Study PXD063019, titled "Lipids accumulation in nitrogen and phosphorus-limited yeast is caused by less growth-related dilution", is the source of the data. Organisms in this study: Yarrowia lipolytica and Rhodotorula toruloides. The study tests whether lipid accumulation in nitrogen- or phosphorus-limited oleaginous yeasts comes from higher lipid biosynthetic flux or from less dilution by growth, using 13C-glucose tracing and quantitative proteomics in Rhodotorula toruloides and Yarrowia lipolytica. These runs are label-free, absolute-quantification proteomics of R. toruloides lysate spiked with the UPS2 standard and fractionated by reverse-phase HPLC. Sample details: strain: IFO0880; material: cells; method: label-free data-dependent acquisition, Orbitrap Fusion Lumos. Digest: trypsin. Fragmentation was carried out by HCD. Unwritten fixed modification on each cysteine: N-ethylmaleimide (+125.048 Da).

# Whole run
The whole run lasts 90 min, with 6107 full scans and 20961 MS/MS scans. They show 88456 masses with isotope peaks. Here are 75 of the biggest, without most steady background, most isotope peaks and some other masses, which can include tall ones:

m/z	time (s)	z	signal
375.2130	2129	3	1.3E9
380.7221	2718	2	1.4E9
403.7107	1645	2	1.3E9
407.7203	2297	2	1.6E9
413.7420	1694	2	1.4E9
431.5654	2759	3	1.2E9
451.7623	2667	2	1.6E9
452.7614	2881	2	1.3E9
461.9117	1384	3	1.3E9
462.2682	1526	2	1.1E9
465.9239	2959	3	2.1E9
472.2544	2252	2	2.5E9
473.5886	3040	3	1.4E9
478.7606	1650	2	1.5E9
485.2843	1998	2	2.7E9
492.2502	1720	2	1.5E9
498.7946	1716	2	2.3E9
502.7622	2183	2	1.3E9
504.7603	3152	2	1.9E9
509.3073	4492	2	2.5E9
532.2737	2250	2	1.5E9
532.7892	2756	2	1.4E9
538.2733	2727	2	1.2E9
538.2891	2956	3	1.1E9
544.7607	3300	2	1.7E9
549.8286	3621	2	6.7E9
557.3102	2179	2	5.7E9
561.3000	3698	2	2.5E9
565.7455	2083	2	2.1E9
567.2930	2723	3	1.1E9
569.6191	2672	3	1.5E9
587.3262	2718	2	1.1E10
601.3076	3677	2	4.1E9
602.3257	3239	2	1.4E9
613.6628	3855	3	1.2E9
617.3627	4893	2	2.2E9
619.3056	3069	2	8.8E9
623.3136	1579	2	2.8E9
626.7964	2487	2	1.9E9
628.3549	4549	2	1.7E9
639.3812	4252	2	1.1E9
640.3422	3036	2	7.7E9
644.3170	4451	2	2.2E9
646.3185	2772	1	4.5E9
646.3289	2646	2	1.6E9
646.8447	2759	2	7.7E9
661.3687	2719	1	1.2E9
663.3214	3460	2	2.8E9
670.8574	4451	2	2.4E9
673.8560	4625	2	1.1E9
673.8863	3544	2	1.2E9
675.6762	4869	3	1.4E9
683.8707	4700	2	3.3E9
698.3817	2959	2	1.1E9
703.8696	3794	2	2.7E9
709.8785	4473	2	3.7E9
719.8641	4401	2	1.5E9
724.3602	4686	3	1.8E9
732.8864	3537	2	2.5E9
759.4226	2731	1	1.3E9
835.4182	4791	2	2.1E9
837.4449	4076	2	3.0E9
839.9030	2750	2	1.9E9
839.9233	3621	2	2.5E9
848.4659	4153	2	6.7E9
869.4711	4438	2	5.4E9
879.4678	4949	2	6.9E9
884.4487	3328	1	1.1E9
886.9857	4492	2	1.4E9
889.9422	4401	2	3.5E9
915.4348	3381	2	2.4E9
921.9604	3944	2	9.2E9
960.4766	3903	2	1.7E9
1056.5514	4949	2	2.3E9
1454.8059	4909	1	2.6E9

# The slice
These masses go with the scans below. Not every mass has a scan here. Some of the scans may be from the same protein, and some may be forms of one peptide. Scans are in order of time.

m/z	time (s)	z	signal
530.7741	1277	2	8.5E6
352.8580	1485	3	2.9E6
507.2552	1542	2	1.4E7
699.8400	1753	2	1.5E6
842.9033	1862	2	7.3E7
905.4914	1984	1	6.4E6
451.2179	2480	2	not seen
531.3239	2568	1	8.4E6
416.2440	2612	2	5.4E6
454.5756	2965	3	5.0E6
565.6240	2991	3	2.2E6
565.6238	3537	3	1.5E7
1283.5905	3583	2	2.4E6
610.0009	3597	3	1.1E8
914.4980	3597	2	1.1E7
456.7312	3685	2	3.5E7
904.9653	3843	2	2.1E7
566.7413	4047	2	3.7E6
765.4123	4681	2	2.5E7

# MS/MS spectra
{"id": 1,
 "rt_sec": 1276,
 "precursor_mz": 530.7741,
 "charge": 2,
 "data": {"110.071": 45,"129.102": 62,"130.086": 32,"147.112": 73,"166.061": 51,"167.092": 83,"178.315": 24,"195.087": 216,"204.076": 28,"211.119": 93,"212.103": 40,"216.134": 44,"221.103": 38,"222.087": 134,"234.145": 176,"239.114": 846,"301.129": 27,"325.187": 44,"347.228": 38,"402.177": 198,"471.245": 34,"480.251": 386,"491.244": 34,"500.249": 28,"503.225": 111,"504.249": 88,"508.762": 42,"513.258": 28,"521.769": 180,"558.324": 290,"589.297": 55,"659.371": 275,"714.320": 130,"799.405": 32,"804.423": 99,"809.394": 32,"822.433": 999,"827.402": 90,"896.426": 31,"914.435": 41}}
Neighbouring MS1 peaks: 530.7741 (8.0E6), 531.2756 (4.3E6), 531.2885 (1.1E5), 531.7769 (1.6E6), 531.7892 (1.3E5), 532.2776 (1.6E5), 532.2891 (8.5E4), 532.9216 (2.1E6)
Annotation: 147.112 (y1); 234.145 (y2); 347.228 (y3); 558.324 (y5); 659.371 (y6); 822.433 (y7); 480.251 (y8 2+); 239.114 (b2); 402.177 (b3); 503.225 (b4); 714.320 (b6); 827.402 (b7); 914.435 (b8); 129.102 (y1-H2O); 130.086 (y1-NH3); 216.134 (y2-H2O); 804.423 (y7-H2O); 471.245 (y8-H2O 2+); 221.103 (b2-H2O); 809.394 (b7-H2O); 896.426 (b8-H2O); 211.119 (a2); 799.405 (a7); 521.769 (parent-H2O 2+); 212.103 (PN internal); 301.129 (HY internal); 325.187 (PNI internal); 110.071 (immonium H)
What it could be:
- THYTPNISK [99%]
Source protein: beta-N-acetylhexosaminidase (RHTO0S_01e15302g, A0A061AN32)

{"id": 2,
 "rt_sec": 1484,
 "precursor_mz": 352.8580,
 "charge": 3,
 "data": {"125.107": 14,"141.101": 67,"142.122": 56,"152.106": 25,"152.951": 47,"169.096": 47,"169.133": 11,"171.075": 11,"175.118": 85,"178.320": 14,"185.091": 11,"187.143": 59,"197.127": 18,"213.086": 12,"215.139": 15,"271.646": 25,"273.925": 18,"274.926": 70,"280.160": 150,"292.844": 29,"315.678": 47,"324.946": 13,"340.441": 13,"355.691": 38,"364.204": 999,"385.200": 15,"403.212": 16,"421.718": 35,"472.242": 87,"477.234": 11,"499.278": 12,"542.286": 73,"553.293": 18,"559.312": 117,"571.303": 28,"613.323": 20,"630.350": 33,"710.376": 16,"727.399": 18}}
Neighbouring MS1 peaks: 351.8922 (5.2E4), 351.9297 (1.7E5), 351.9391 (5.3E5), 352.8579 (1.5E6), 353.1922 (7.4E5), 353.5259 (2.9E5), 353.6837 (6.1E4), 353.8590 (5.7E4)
Annotation: 175.118 (y1); 559.312 (y4); 280.160 (y4 2+); 630.350 (y5); 315.678 (y5 2+); 727.399 (y6); 364.204 (y6 2+); 421.718 (y7 2+); 472.242 (y8 2+); 215.139 (b2); 542.286 (y4-NH3); 271.646 (y4-NH3 2+); 613.323 (y5-NH3); 710.376 (y6-NH3); 355.691 (y6-NH3 2+); 197.127 (b2-H2O); 187.143 (a2); 141.101 (PA-CO internal); 169.096 (PA internal); 185.091 (DP-CO internal); 213.086 (DP internal); 385.200 (PMR internal); 553.293 (PAPMR internal)
What it could be:
- LTDPAPMRR [99%]
Source protein: BY PROTMAP: gi|342321265|gb|EGU13199.1| Proteophosphoglycan ppg4 [Rhodotorula glutinis ATCC 204091] (FGENESH: predicted gene_9.430, A0A0K3CJV9)

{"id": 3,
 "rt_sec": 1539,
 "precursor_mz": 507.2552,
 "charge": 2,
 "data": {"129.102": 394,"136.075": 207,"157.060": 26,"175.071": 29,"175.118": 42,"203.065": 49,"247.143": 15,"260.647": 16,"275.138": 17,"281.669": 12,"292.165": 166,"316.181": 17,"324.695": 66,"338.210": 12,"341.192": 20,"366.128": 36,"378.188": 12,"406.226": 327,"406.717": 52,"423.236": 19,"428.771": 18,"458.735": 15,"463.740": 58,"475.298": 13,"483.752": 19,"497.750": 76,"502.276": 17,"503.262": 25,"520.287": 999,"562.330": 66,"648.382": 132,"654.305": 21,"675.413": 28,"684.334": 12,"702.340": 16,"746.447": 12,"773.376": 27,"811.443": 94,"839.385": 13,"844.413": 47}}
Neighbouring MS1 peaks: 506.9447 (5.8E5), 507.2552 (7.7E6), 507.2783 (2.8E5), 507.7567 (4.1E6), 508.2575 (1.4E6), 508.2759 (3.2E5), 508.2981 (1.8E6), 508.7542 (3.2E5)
Annotation: 175.118 (y1); 423.236 (y3); 520.287 (y4); 260.647 (y4 2+); 648.382 (y5); 324.695 (y5 2+); 811.443 (y6); 406.226 (y6 2+); 463.740 (y7 2+); 203.065 (b2); 366.128 (b3); 839.385 (b7); 502.276 (y4-H2O); 503.262 (y4-NH3); 316.181 (y5-NH3 2+); 175.071 (a2); 292.165 (YK internal); 136.075 (immonium Y)
What it could be:
- SDYKPTFR [99%]
Source protein: BY PROTMAP: gi|342321265|gb|EGU13199.1| Proteophosphoglycan ppg4 [Rhodotorula glutinis ATCC 204091] (FGENESH: predicted gene_9.430, A0A0K3CJV9)

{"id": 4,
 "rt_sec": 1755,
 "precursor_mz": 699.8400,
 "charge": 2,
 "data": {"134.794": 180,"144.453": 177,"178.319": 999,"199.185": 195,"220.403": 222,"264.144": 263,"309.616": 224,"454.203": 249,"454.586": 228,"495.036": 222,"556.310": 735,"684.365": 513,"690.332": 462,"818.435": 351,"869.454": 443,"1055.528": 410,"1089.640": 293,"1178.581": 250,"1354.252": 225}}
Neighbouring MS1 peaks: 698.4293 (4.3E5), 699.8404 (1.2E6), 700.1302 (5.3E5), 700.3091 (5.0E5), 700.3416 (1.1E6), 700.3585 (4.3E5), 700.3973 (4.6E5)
Annotation: 556.310 (y5); 684.365 (y7); 869.454 (y9); 1055.528 (y10)
What it could be:
- SAGGAWGQGAPSQPK [90%]
Source protein: Uncharacterized protein (AAT19DRAFT_14260, A0A2T0AB54)

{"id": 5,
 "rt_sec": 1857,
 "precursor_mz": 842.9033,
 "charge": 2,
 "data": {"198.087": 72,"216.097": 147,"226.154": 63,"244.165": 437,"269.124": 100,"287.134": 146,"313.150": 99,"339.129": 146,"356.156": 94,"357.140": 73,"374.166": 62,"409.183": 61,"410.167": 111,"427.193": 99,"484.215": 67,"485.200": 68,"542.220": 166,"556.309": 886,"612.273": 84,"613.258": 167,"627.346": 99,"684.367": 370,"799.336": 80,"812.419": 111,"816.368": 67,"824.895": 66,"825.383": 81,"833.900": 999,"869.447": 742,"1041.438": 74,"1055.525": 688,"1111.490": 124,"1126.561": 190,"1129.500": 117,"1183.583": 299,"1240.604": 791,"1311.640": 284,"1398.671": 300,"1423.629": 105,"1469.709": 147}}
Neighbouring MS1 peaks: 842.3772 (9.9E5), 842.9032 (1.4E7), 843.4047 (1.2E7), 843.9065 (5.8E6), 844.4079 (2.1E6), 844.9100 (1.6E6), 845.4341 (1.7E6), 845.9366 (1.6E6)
Compared with scan 4, the neutral mass is about 286.13 Da heavier. Recurring here: scan 4's y5, y7, y9 and y10.
Annotation: 244.165 (y2); 556.309 (y5); 627.346 (y6); 684.367 (y7); 812.419 (y8); 869.447 (y9); 1055.525 (y10); 1126.561 (y11); 1183.583 (y12); 1240.604 (y13); 1311.640 (y14); 1398.671 (y15); 1469.709 (y16); 216.097 (b2); 287.134 (b3); 374.166 (b4); 816.368 (b9); 1129.500 (b13); 226.154 (y2-H2O); 198.087 (b2-H2O); 269.124 (b3-H2O); 356.156 (b4-H2O); 357.140 (b4-NH3); 427.193 (b5-H2O); 484.215 (b6-H2O); 485.200 (b6-NH3); 542.220 (b7-NH3); 612.273 (b8-H2O); 613.258 (b8-NH3); 799.336 (b9-NH3); 1041.438 (b12-NH3); 1111.490 (b13-H2O); 1423.629 (b16-H2O); 833.900 (parent-H2O 2+); 313.150 (PSQ internal)
What it could be:
- QSASAGGAWGQGAPSQPK [99%]
Source protein: Uncharacterized protein (AAT19DRAFT_14260, A0A2T0AB54)

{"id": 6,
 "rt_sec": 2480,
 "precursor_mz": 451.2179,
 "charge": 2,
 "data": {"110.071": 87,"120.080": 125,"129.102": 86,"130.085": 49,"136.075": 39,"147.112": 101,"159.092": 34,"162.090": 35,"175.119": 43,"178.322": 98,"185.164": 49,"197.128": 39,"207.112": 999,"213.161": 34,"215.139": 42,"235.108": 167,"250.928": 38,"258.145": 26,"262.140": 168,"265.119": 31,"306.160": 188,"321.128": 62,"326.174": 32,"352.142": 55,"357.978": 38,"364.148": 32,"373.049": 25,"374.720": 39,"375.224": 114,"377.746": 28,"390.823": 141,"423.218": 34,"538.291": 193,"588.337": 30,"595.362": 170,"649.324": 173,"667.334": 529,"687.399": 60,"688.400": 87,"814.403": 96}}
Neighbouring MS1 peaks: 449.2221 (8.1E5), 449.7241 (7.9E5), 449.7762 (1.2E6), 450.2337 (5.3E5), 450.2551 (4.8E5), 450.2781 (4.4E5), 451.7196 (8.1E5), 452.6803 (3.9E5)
Annotation: 147.112 (y1); 262.140 (y2); 375.224 (y3); 538.291 (y4); 667.334 (y5); 814.403 (y6); 235.108 (b2); 364.148 (b3); 129.102 (y1-H2O); 130.085 (y1-NH3); 649.324 (y5-H2O); 207.112 (a2); 120.080 (immonium F); 136.075 (immonium Y)
What it could be:
- SFEYLDK [99%]
Source protein: RHTO0S05e09098g1_1 (RHTO0S_05e09098g, A0A061AZY0)

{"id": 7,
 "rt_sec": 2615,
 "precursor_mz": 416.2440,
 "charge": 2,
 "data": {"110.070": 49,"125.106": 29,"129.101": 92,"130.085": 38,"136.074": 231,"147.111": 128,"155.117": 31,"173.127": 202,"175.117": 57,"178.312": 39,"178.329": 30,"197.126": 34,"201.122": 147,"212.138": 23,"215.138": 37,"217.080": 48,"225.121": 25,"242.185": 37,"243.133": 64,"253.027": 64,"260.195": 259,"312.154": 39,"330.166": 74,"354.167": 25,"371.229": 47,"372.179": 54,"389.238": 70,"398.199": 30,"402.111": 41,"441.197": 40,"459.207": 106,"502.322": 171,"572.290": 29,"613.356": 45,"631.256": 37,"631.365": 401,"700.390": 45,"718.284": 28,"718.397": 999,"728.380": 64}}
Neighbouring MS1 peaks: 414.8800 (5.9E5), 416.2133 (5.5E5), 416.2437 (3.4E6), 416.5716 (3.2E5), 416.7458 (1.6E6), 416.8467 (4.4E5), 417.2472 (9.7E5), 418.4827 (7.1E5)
Annotation: 147.111 (y1); 260.195 (y2); 389.238 (y3); 502.322 (y4); 631.365 (y5); 718.397 (y6); 201.122 (b2); 330.166 (b3); 572.290 (b5); 129.101 (y1-H2O); 130.085 (y1-NH3); 242.185 (y2-H2O); 371.229 (y3-H2O); 613.356 (y5-H2O); 700.390 (y6-H2O); 312.154 (b3-H2O); 173.127 (a2); 215.138 (EL-CO internal); 217.080 (SE internal); 225.121 (EL-H2O internal); 243.133 (EL internal); 459.207 (SELE internal)
What it could be:
- LSELELK [85%]
- ISELELK [10%]
These differ only by I and L, which have the same mass.
Source protein: Mitochondrial distribution and morphology protein 10 (MDM10, A0A061AVM5)

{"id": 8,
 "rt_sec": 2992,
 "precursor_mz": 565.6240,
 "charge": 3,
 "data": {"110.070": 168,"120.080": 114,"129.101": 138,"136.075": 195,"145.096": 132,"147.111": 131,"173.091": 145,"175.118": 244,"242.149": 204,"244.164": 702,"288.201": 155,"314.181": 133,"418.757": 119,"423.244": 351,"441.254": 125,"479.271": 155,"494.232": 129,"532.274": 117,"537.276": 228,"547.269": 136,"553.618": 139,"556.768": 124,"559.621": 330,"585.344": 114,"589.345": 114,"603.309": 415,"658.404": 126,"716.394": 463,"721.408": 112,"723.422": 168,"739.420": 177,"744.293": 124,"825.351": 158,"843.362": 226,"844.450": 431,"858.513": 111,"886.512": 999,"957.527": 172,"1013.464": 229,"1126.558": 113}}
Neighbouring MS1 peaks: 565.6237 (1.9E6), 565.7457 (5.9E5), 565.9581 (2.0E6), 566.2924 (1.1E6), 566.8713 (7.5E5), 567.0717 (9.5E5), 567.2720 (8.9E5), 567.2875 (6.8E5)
Annotation: 175.118 (y1); 288.201 (y2); 441.254 (y3); 739.420 (y6); 744.293 (b6); 843.362 (b7); 1013.464 (b9); 1126.558 (b10); 423.244 (y3-H2O); 825.351 (b7-H2O); 559.621 (parent-H2O 3+); 110.070 (immonium H); 136.075 (immonium Y)
What it could be:
- EQDHYAVLGLQH[+15.9949]LR [75%]
Source protein: RHTO0S05e09098g1_1 (RHTO0S_05e09098g, A0A061AZY0), if the peptide is right

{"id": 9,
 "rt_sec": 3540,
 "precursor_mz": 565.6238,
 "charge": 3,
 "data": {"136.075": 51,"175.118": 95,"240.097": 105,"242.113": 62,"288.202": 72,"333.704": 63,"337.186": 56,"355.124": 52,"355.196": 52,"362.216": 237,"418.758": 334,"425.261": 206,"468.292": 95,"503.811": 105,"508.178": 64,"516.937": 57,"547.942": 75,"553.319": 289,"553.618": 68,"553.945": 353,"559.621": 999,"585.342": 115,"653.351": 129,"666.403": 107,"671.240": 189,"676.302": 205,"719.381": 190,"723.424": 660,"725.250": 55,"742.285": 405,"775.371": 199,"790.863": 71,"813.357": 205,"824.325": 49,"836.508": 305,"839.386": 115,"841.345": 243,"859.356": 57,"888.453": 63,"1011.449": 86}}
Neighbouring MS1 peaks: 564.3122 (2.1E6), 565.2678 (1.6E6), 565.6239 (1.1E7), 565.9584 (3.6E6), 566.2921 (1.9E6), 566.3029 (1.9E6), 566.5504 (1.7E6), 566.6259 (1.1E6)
Annotation: 175.118 (y1); 288.202 (y2); 425.261 (y3); 553.319 (y4); 666.403 (y5); 333.704 (y5 2+); 723.424 (y6); 362.216 (y6 2+); 836.508 (y7); 418.758 (y7 2+); 468.292 (y8 2+); 503.811 (y9 2+); 585.342 (y10 2+); 719.381 (y12 2+); 859.356 (b7); 653.351 (y11-NH3 2+); 240.097 (b2-H2O); 355.124 (b3-H2O); 508.178 (b4-H2O); 671.240 (b5-H2O); 742.285 (b6-H2O); 841.345 (b7-H2O); 1011.449 (b9-H2O); 559.621 (parent-H2O 3+); 136.075 (immonium Y)
What it could be:
- EQDH[+15.9949]YAVLGLQHLR [75%]
Source protein: RHTO0S05e09098g1_1 (RHTO0S_05e09098g, A0A061AZY0), if the peptide is right

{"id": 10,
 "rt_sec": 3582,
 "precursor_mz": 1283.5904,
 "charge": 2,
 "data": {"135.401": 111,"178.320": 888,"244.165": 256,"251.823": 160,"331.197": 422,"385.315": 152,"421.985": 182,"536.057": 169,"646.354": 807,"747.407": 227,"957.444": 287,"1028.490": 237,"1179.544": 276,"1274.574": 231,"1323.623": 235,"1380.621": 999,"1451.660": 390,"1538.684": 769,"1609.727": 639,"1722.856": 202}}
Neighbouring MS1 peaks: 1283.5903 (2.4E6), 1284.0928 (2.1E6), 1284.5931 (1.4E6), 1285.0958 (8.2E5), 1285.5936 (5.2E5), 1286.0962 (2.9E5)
Annotation: 244.165 (y2); 331.197 (y3); 646.354 (y6); 747.407 (y7); 1179.544 (y11); 1323.623 (y13); 1380.621 (y14); 1451.660 (y15); 1538.684 (y16); 1609.727 (y17); 957.444 (b10); 1028.490 (b11); 1274.574 (parent-H2O 2+)
What it could be:
- EEVAGTADALASAGGSSESETPFASPK [90%]
Source protein: BY PROTMAP: gi|342321265|gb|EGU13199.1| Proteophosphoglycan ppg4 [Rhodotorula glutinis ATCC 204091] (FGENESH: predicted gene_9.430, A0A0K3CJV9)

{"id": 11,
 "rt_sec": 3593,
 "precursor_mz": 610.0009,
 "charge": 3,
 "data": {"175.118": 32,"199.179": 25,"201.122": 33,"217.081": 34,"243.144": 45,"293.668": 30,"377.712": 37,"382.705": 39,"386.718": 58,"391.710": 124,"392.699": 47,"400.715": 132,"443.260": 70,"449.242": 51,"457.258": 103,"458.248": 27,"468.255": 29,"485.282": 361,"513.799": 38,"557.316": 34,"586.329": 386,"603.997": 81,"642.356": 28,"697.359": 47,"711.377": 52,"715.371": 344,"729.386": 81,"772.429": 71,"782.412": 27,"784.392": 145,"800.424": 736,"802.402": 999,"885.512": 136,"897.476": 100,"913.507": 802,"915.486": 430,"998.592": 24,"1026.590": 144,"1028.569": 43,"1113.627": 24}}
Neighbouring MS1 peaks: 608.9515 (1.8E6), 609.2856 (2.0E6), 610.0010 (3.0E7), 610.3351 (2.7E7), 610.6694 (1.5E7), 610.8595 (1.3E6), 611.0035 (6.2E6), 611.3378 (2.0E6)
Annotation: 175.118 (y1); 485.282 (y4); 243.144 (y4 2+); 586.329 (y5); 293.668 (y5 2+); 715.371 (y6); 802.402 (y7); 915.486 (y8); 458.248 (y8 2+); 1028.569 (y9); 642.356 (b6); 729.386 (b7); 800.424 (b8); 400.715 (b8 2+); 913.507 (b9); 457.258 (b9 2+); 1026.590 (b10); 513.799 (b10 2+); 1113.627 (b11); 557.316 (b11 2+); 468.255 (y4-NH3); 697.359 (y6-H2O); 784.392 (y7-H2O); 392.699 (y7-H2O 2+); 897.476 (y8-H2O); 449.242 (y8-H2O 2+); 711.377 (b7-H2O); 782.412 (b8-H2O); 391.710 (b8-H2O 2+); 772.429 (a8); 885.512 (a9); 998.592 (a10); 603.997 (parent-H2O 3+); 201.122 (LS internal); 217.081 (SE internal)
What it could be:
- LRDGLSSAILSETPNVR [99%]
Source protein: vesicle-fusing ATPase (Rt10032_c07g3090, A0A511KFC3)

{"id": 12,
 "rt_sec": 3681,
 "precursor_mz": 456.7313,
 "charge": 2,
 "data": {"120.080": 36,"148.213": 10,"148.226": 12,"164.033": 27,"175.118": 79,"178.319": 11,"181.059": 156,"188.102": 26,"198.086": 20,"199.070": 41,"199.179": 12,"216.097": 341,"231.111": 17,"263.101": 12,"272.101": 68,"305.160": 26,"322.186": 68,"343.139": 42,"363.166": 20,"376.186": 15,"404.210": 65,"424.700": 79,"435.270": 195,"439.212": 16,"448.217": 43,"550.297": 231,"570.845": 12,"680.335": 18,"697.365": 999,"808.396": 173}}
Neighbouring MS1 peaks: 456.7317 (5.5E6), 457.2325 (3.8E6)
Annotation: 175.118 (y1); 322.186 (y2); 435.270 (y3); 550.297 (y4); 697.365 (y5); 216.097 (b2); 363.166 (b3); 305.160 (y2-NH3); 680.335 (y5-NH3); 808.396 (y6-NH3); 404.210 (y6-H2O 2+); 198.086 (b2-H2O); 199.070 (b2-NH3); 188.102 (a2); 448.217 (parent-NH3 2+); 263.101 (FD internal); 376.186 (FDL internal); 120.080 (immonium F)
What it could be:
- SQFDLFR [99%]
Source protein: Citrate synthase (Rt10032_c07g3322, A0A511KHA7)

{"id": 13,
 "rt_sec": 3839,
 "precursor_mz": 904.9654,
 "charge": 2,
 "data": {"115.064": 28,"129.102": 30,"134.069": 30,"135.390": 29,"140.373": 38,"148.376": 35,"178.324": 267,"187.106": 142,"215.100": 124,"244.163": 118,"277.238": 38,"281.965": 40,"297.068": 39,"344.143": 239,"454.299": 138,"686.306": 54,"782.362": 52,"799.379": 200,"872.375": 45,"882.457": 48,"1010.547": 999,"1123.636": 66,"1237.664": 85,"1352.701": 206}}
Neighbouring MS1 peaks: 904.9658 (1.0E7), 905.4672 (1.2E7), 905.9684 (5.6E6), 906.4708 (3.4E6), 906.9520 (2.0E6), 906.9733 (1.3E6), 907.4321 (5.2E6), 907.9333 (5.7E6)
Annotation: 244.163 (y2); 454.299 (y4); 1010.547 (y9); 1123.636 (y10); 1237.664 (y11); 1352.701 (y12); 215.100 (b2); 344.143 (b3); 686.306 (b6); 799.379 (b7); 129.102 (y1-H2O); 782.362 (b7-NH3); 187.106 (a2)
What it could be:
- DVEIDNLPETTQPLPK [99%]
Source protein: BY PROTMAP: gi|342321265|gb|EGU13199.1| Proteophosphoglycan ppg4 [Rhodotorula glutinis ATCC 204091] (FGENESH: predicted gene_9.430, A0A0K3CJV9)

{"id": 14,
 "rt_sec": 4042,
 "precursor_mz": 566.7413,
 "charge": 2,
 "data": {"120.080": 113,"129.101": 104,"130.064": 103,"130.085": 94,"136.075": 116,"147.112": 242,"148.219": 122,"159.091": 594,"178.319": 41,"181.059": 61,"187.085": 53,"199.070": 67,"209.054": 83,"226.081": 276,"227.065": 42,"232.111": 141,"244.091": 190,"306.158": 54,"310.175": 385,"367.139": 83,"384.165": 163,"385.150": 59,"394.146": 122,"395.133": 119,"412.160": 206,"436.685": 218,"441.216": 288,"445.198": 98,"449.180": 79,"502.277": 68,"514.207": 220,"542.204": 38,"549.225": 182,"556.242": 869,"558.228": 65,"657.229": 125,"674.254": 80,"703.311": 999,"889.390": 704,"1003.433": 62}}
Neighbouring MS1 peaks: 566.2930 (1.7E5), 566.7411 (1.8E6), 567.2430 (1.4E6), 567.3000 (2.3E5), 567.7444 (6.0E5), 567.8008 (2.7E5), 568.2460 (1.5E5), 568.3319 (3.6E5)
Annotation: 147.112 (y1); 310.175 (y2); 441.216 (y3); 556.242 (y4); 703.311 (y5); 889.390 (y6); 445.198 (y6 2+); 1003.433 (y7); 244.091 (b2); 129.101 (y1-H2O); 130.085 (y1-NH3); 436.685 (y6-NH3 2+); 226.081 (b2-H2O); 227.065 (b2-NH3); 412.160 (b3-H2O); 674.254 (b5-H2O); 558.228 (parent-NH3 2+); 449.180 (WFD internal); 120.080 (immonium F); 136.075 (immonium Y); 159.091 (immonium W)
What it could be:
- ENWFDMYK [99%]
Source protein: beta-N-acetylhexosaminidase (RHTO0S_01e15302g, A0A061AN32)

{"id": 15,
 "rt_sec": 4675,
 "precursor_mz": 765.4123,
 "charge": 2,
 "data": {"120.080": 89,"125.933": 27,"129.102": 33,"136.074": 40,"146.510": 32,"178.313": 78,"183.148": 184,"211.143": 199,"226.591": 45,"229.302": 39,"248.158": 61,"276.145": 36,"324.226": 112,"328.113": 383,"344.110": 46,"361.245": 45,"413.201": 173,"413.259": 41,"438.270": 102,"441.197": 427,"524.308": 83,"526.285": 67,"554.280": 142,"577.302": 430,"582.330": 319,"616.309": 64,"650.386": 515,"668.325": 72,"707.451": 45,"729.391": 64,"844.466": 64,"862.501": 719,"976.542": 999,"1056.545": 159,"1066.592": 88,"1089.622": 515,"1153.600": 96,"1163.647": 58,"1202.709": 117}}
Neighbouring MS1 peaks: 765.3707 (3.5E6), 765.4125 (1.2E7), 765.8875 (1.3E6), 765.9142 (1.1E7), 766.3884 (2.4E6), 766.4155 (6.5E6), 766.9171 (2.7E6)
Annotation: 248.158 (y2); 361.245 (y3); 524.308 (y4); 862.501 (y7); 976.542 (y8); 1089.622 (y9); 1202.709 (y10); 650.386 (y11 2+); 328.113 (b3); 441.197 (b4); 554.280 (b5); 668.325 (b6); 129.102 (y1-H2O); 413.201 (a4); 526.285 (a5); 183.148 (PL-CO internal); 211.143 (PL internal); 324.226 (PLI internal); 438.270 (PLIN internal); 136.074 (immonium Y)
What it could be:
- DDPLINPQLYLTK [99%]
Source protein: BY PROTMAP: gi|342321265|gb|EGU13199.1| Proteophosphoglycan ppg4 [Rhodotorula glutinis ATCC 204091] (FGENESH: predicted gene_9.430, A0A0K3CJV9)

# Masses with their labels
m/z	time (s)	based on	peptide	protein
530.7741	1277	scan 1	THYTPNISK	beta-N-acetylhexosaminidase (A0A061AN32)
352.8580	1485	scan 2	LTDPAPMRR	BY PROTMAP: gi|342321265|gb|EGU13199.1| Proteophosphoglycan ppg4 [Rhodotorula glutinis ATCC 204091] (A0A0K3CJV9)
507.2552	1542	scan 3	SDYKPTFR	BY PROTMAP: gi|342321265|gb|EGU13199.1| Proteophosphoglycan ppg4 [Rhodotorula glutinis ATCC 204091] (A0A0K3CJV9)
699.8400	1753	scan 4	SAGGAWGQGAPSQPK	Uncharacterized protein (A0A2T0AB54)
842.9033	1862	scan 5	QSASAGGAWGQGAPSQPK	Uncharacterized protein (A0A2T0AB54)
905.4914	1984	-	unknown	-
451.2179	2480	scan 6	SFEYLDK	RHTO0S05e09098g1_1 (A0A061AZY0)
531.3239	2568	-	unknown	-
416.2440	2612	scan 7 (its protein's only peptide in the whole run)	LSELELK	MDM10 (rests on one peptide)
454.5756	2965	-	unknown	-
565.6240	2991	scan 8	EQDHYAVLGLQH[+15.9949]LR (uncertain)	RHTO0S05e09098g1_1 (A0A061AZY0), if the peptide is right
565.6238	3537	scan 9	EQDH[+15.9949]YAVLGLQHLR (uncertain)	RHTO0S05e09098g1_1 (A0A061AZY0), if the peptide is right
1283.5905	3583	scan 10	EEVAGTADALASAGGSSESETPFASPK	BY PROTMAP: gi|342321265|gb|EGU13199.1| Proteophosphoglycan ppg4 [Rhodotorula glutinis ATCC 204091] (A0A0K3CJV9)
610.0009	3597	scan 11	LRDGLSSAILSETPNVR	vesicle-fusing ATPase (A0A511KFC3)
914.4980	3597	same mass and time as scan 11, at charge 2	LRDGLSSAILSETPNVR	vesicle-fusing ATPase (A0A511KFC3)
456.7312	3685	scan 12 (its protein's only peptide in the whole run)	SQFDLFR	Citrate synthase (A0A511KHA7) (rests on one peptide)
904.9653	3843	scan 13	DVEIDNLPETTQPLPK	BY PROTMAP: gi|342321265|gb|EGU13199.1| Proteophosphoglycan ppg4 [Rhodotorula glutinis ATCC 204091] (A0A0K3CJV9)
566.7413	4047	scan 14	ENWFDMYK	beta-N-acetylhexosaminidase (A0A061AN32)
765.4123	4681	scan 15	DDPLINPQLYLTK	BY PROTMAP: gi|342321265|gb|EGU13199.1| Proteophosphoglycan ppg4 [Rhodotorula glutinis ATCC 204091] (A0A0K3CJV9)

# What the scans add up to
- Scans 1 and 14: 2 peptides of beta-N-acetylhexosaminidase (RHTO0S_01e15302g, A0A061AN32). These scans cover residues 581-589 and 710-717 of its 786 residues.
- Scans 2, 3, 10, 13 and 15: 5 peptides of BY PROTMAP: gi|342321265|gb|EGU13199.1| Proteophosphoglycan ppg4 [Rhodotorula glutinis ATCC 204091] (FGENESH: predicted gene_9.430, A0A0K3CJV9). These scans cover residues 714-740, 1008-1023, 1226-1234, 1458-1465 and 1600-1612 of its 1806 residues.
- Scans 4 and 5: 2 peptides of Uncharacterized protein (AAT19DRAFT_14260, A0A2T0AB54). These scans cover residues 41-58 of its 83 residues.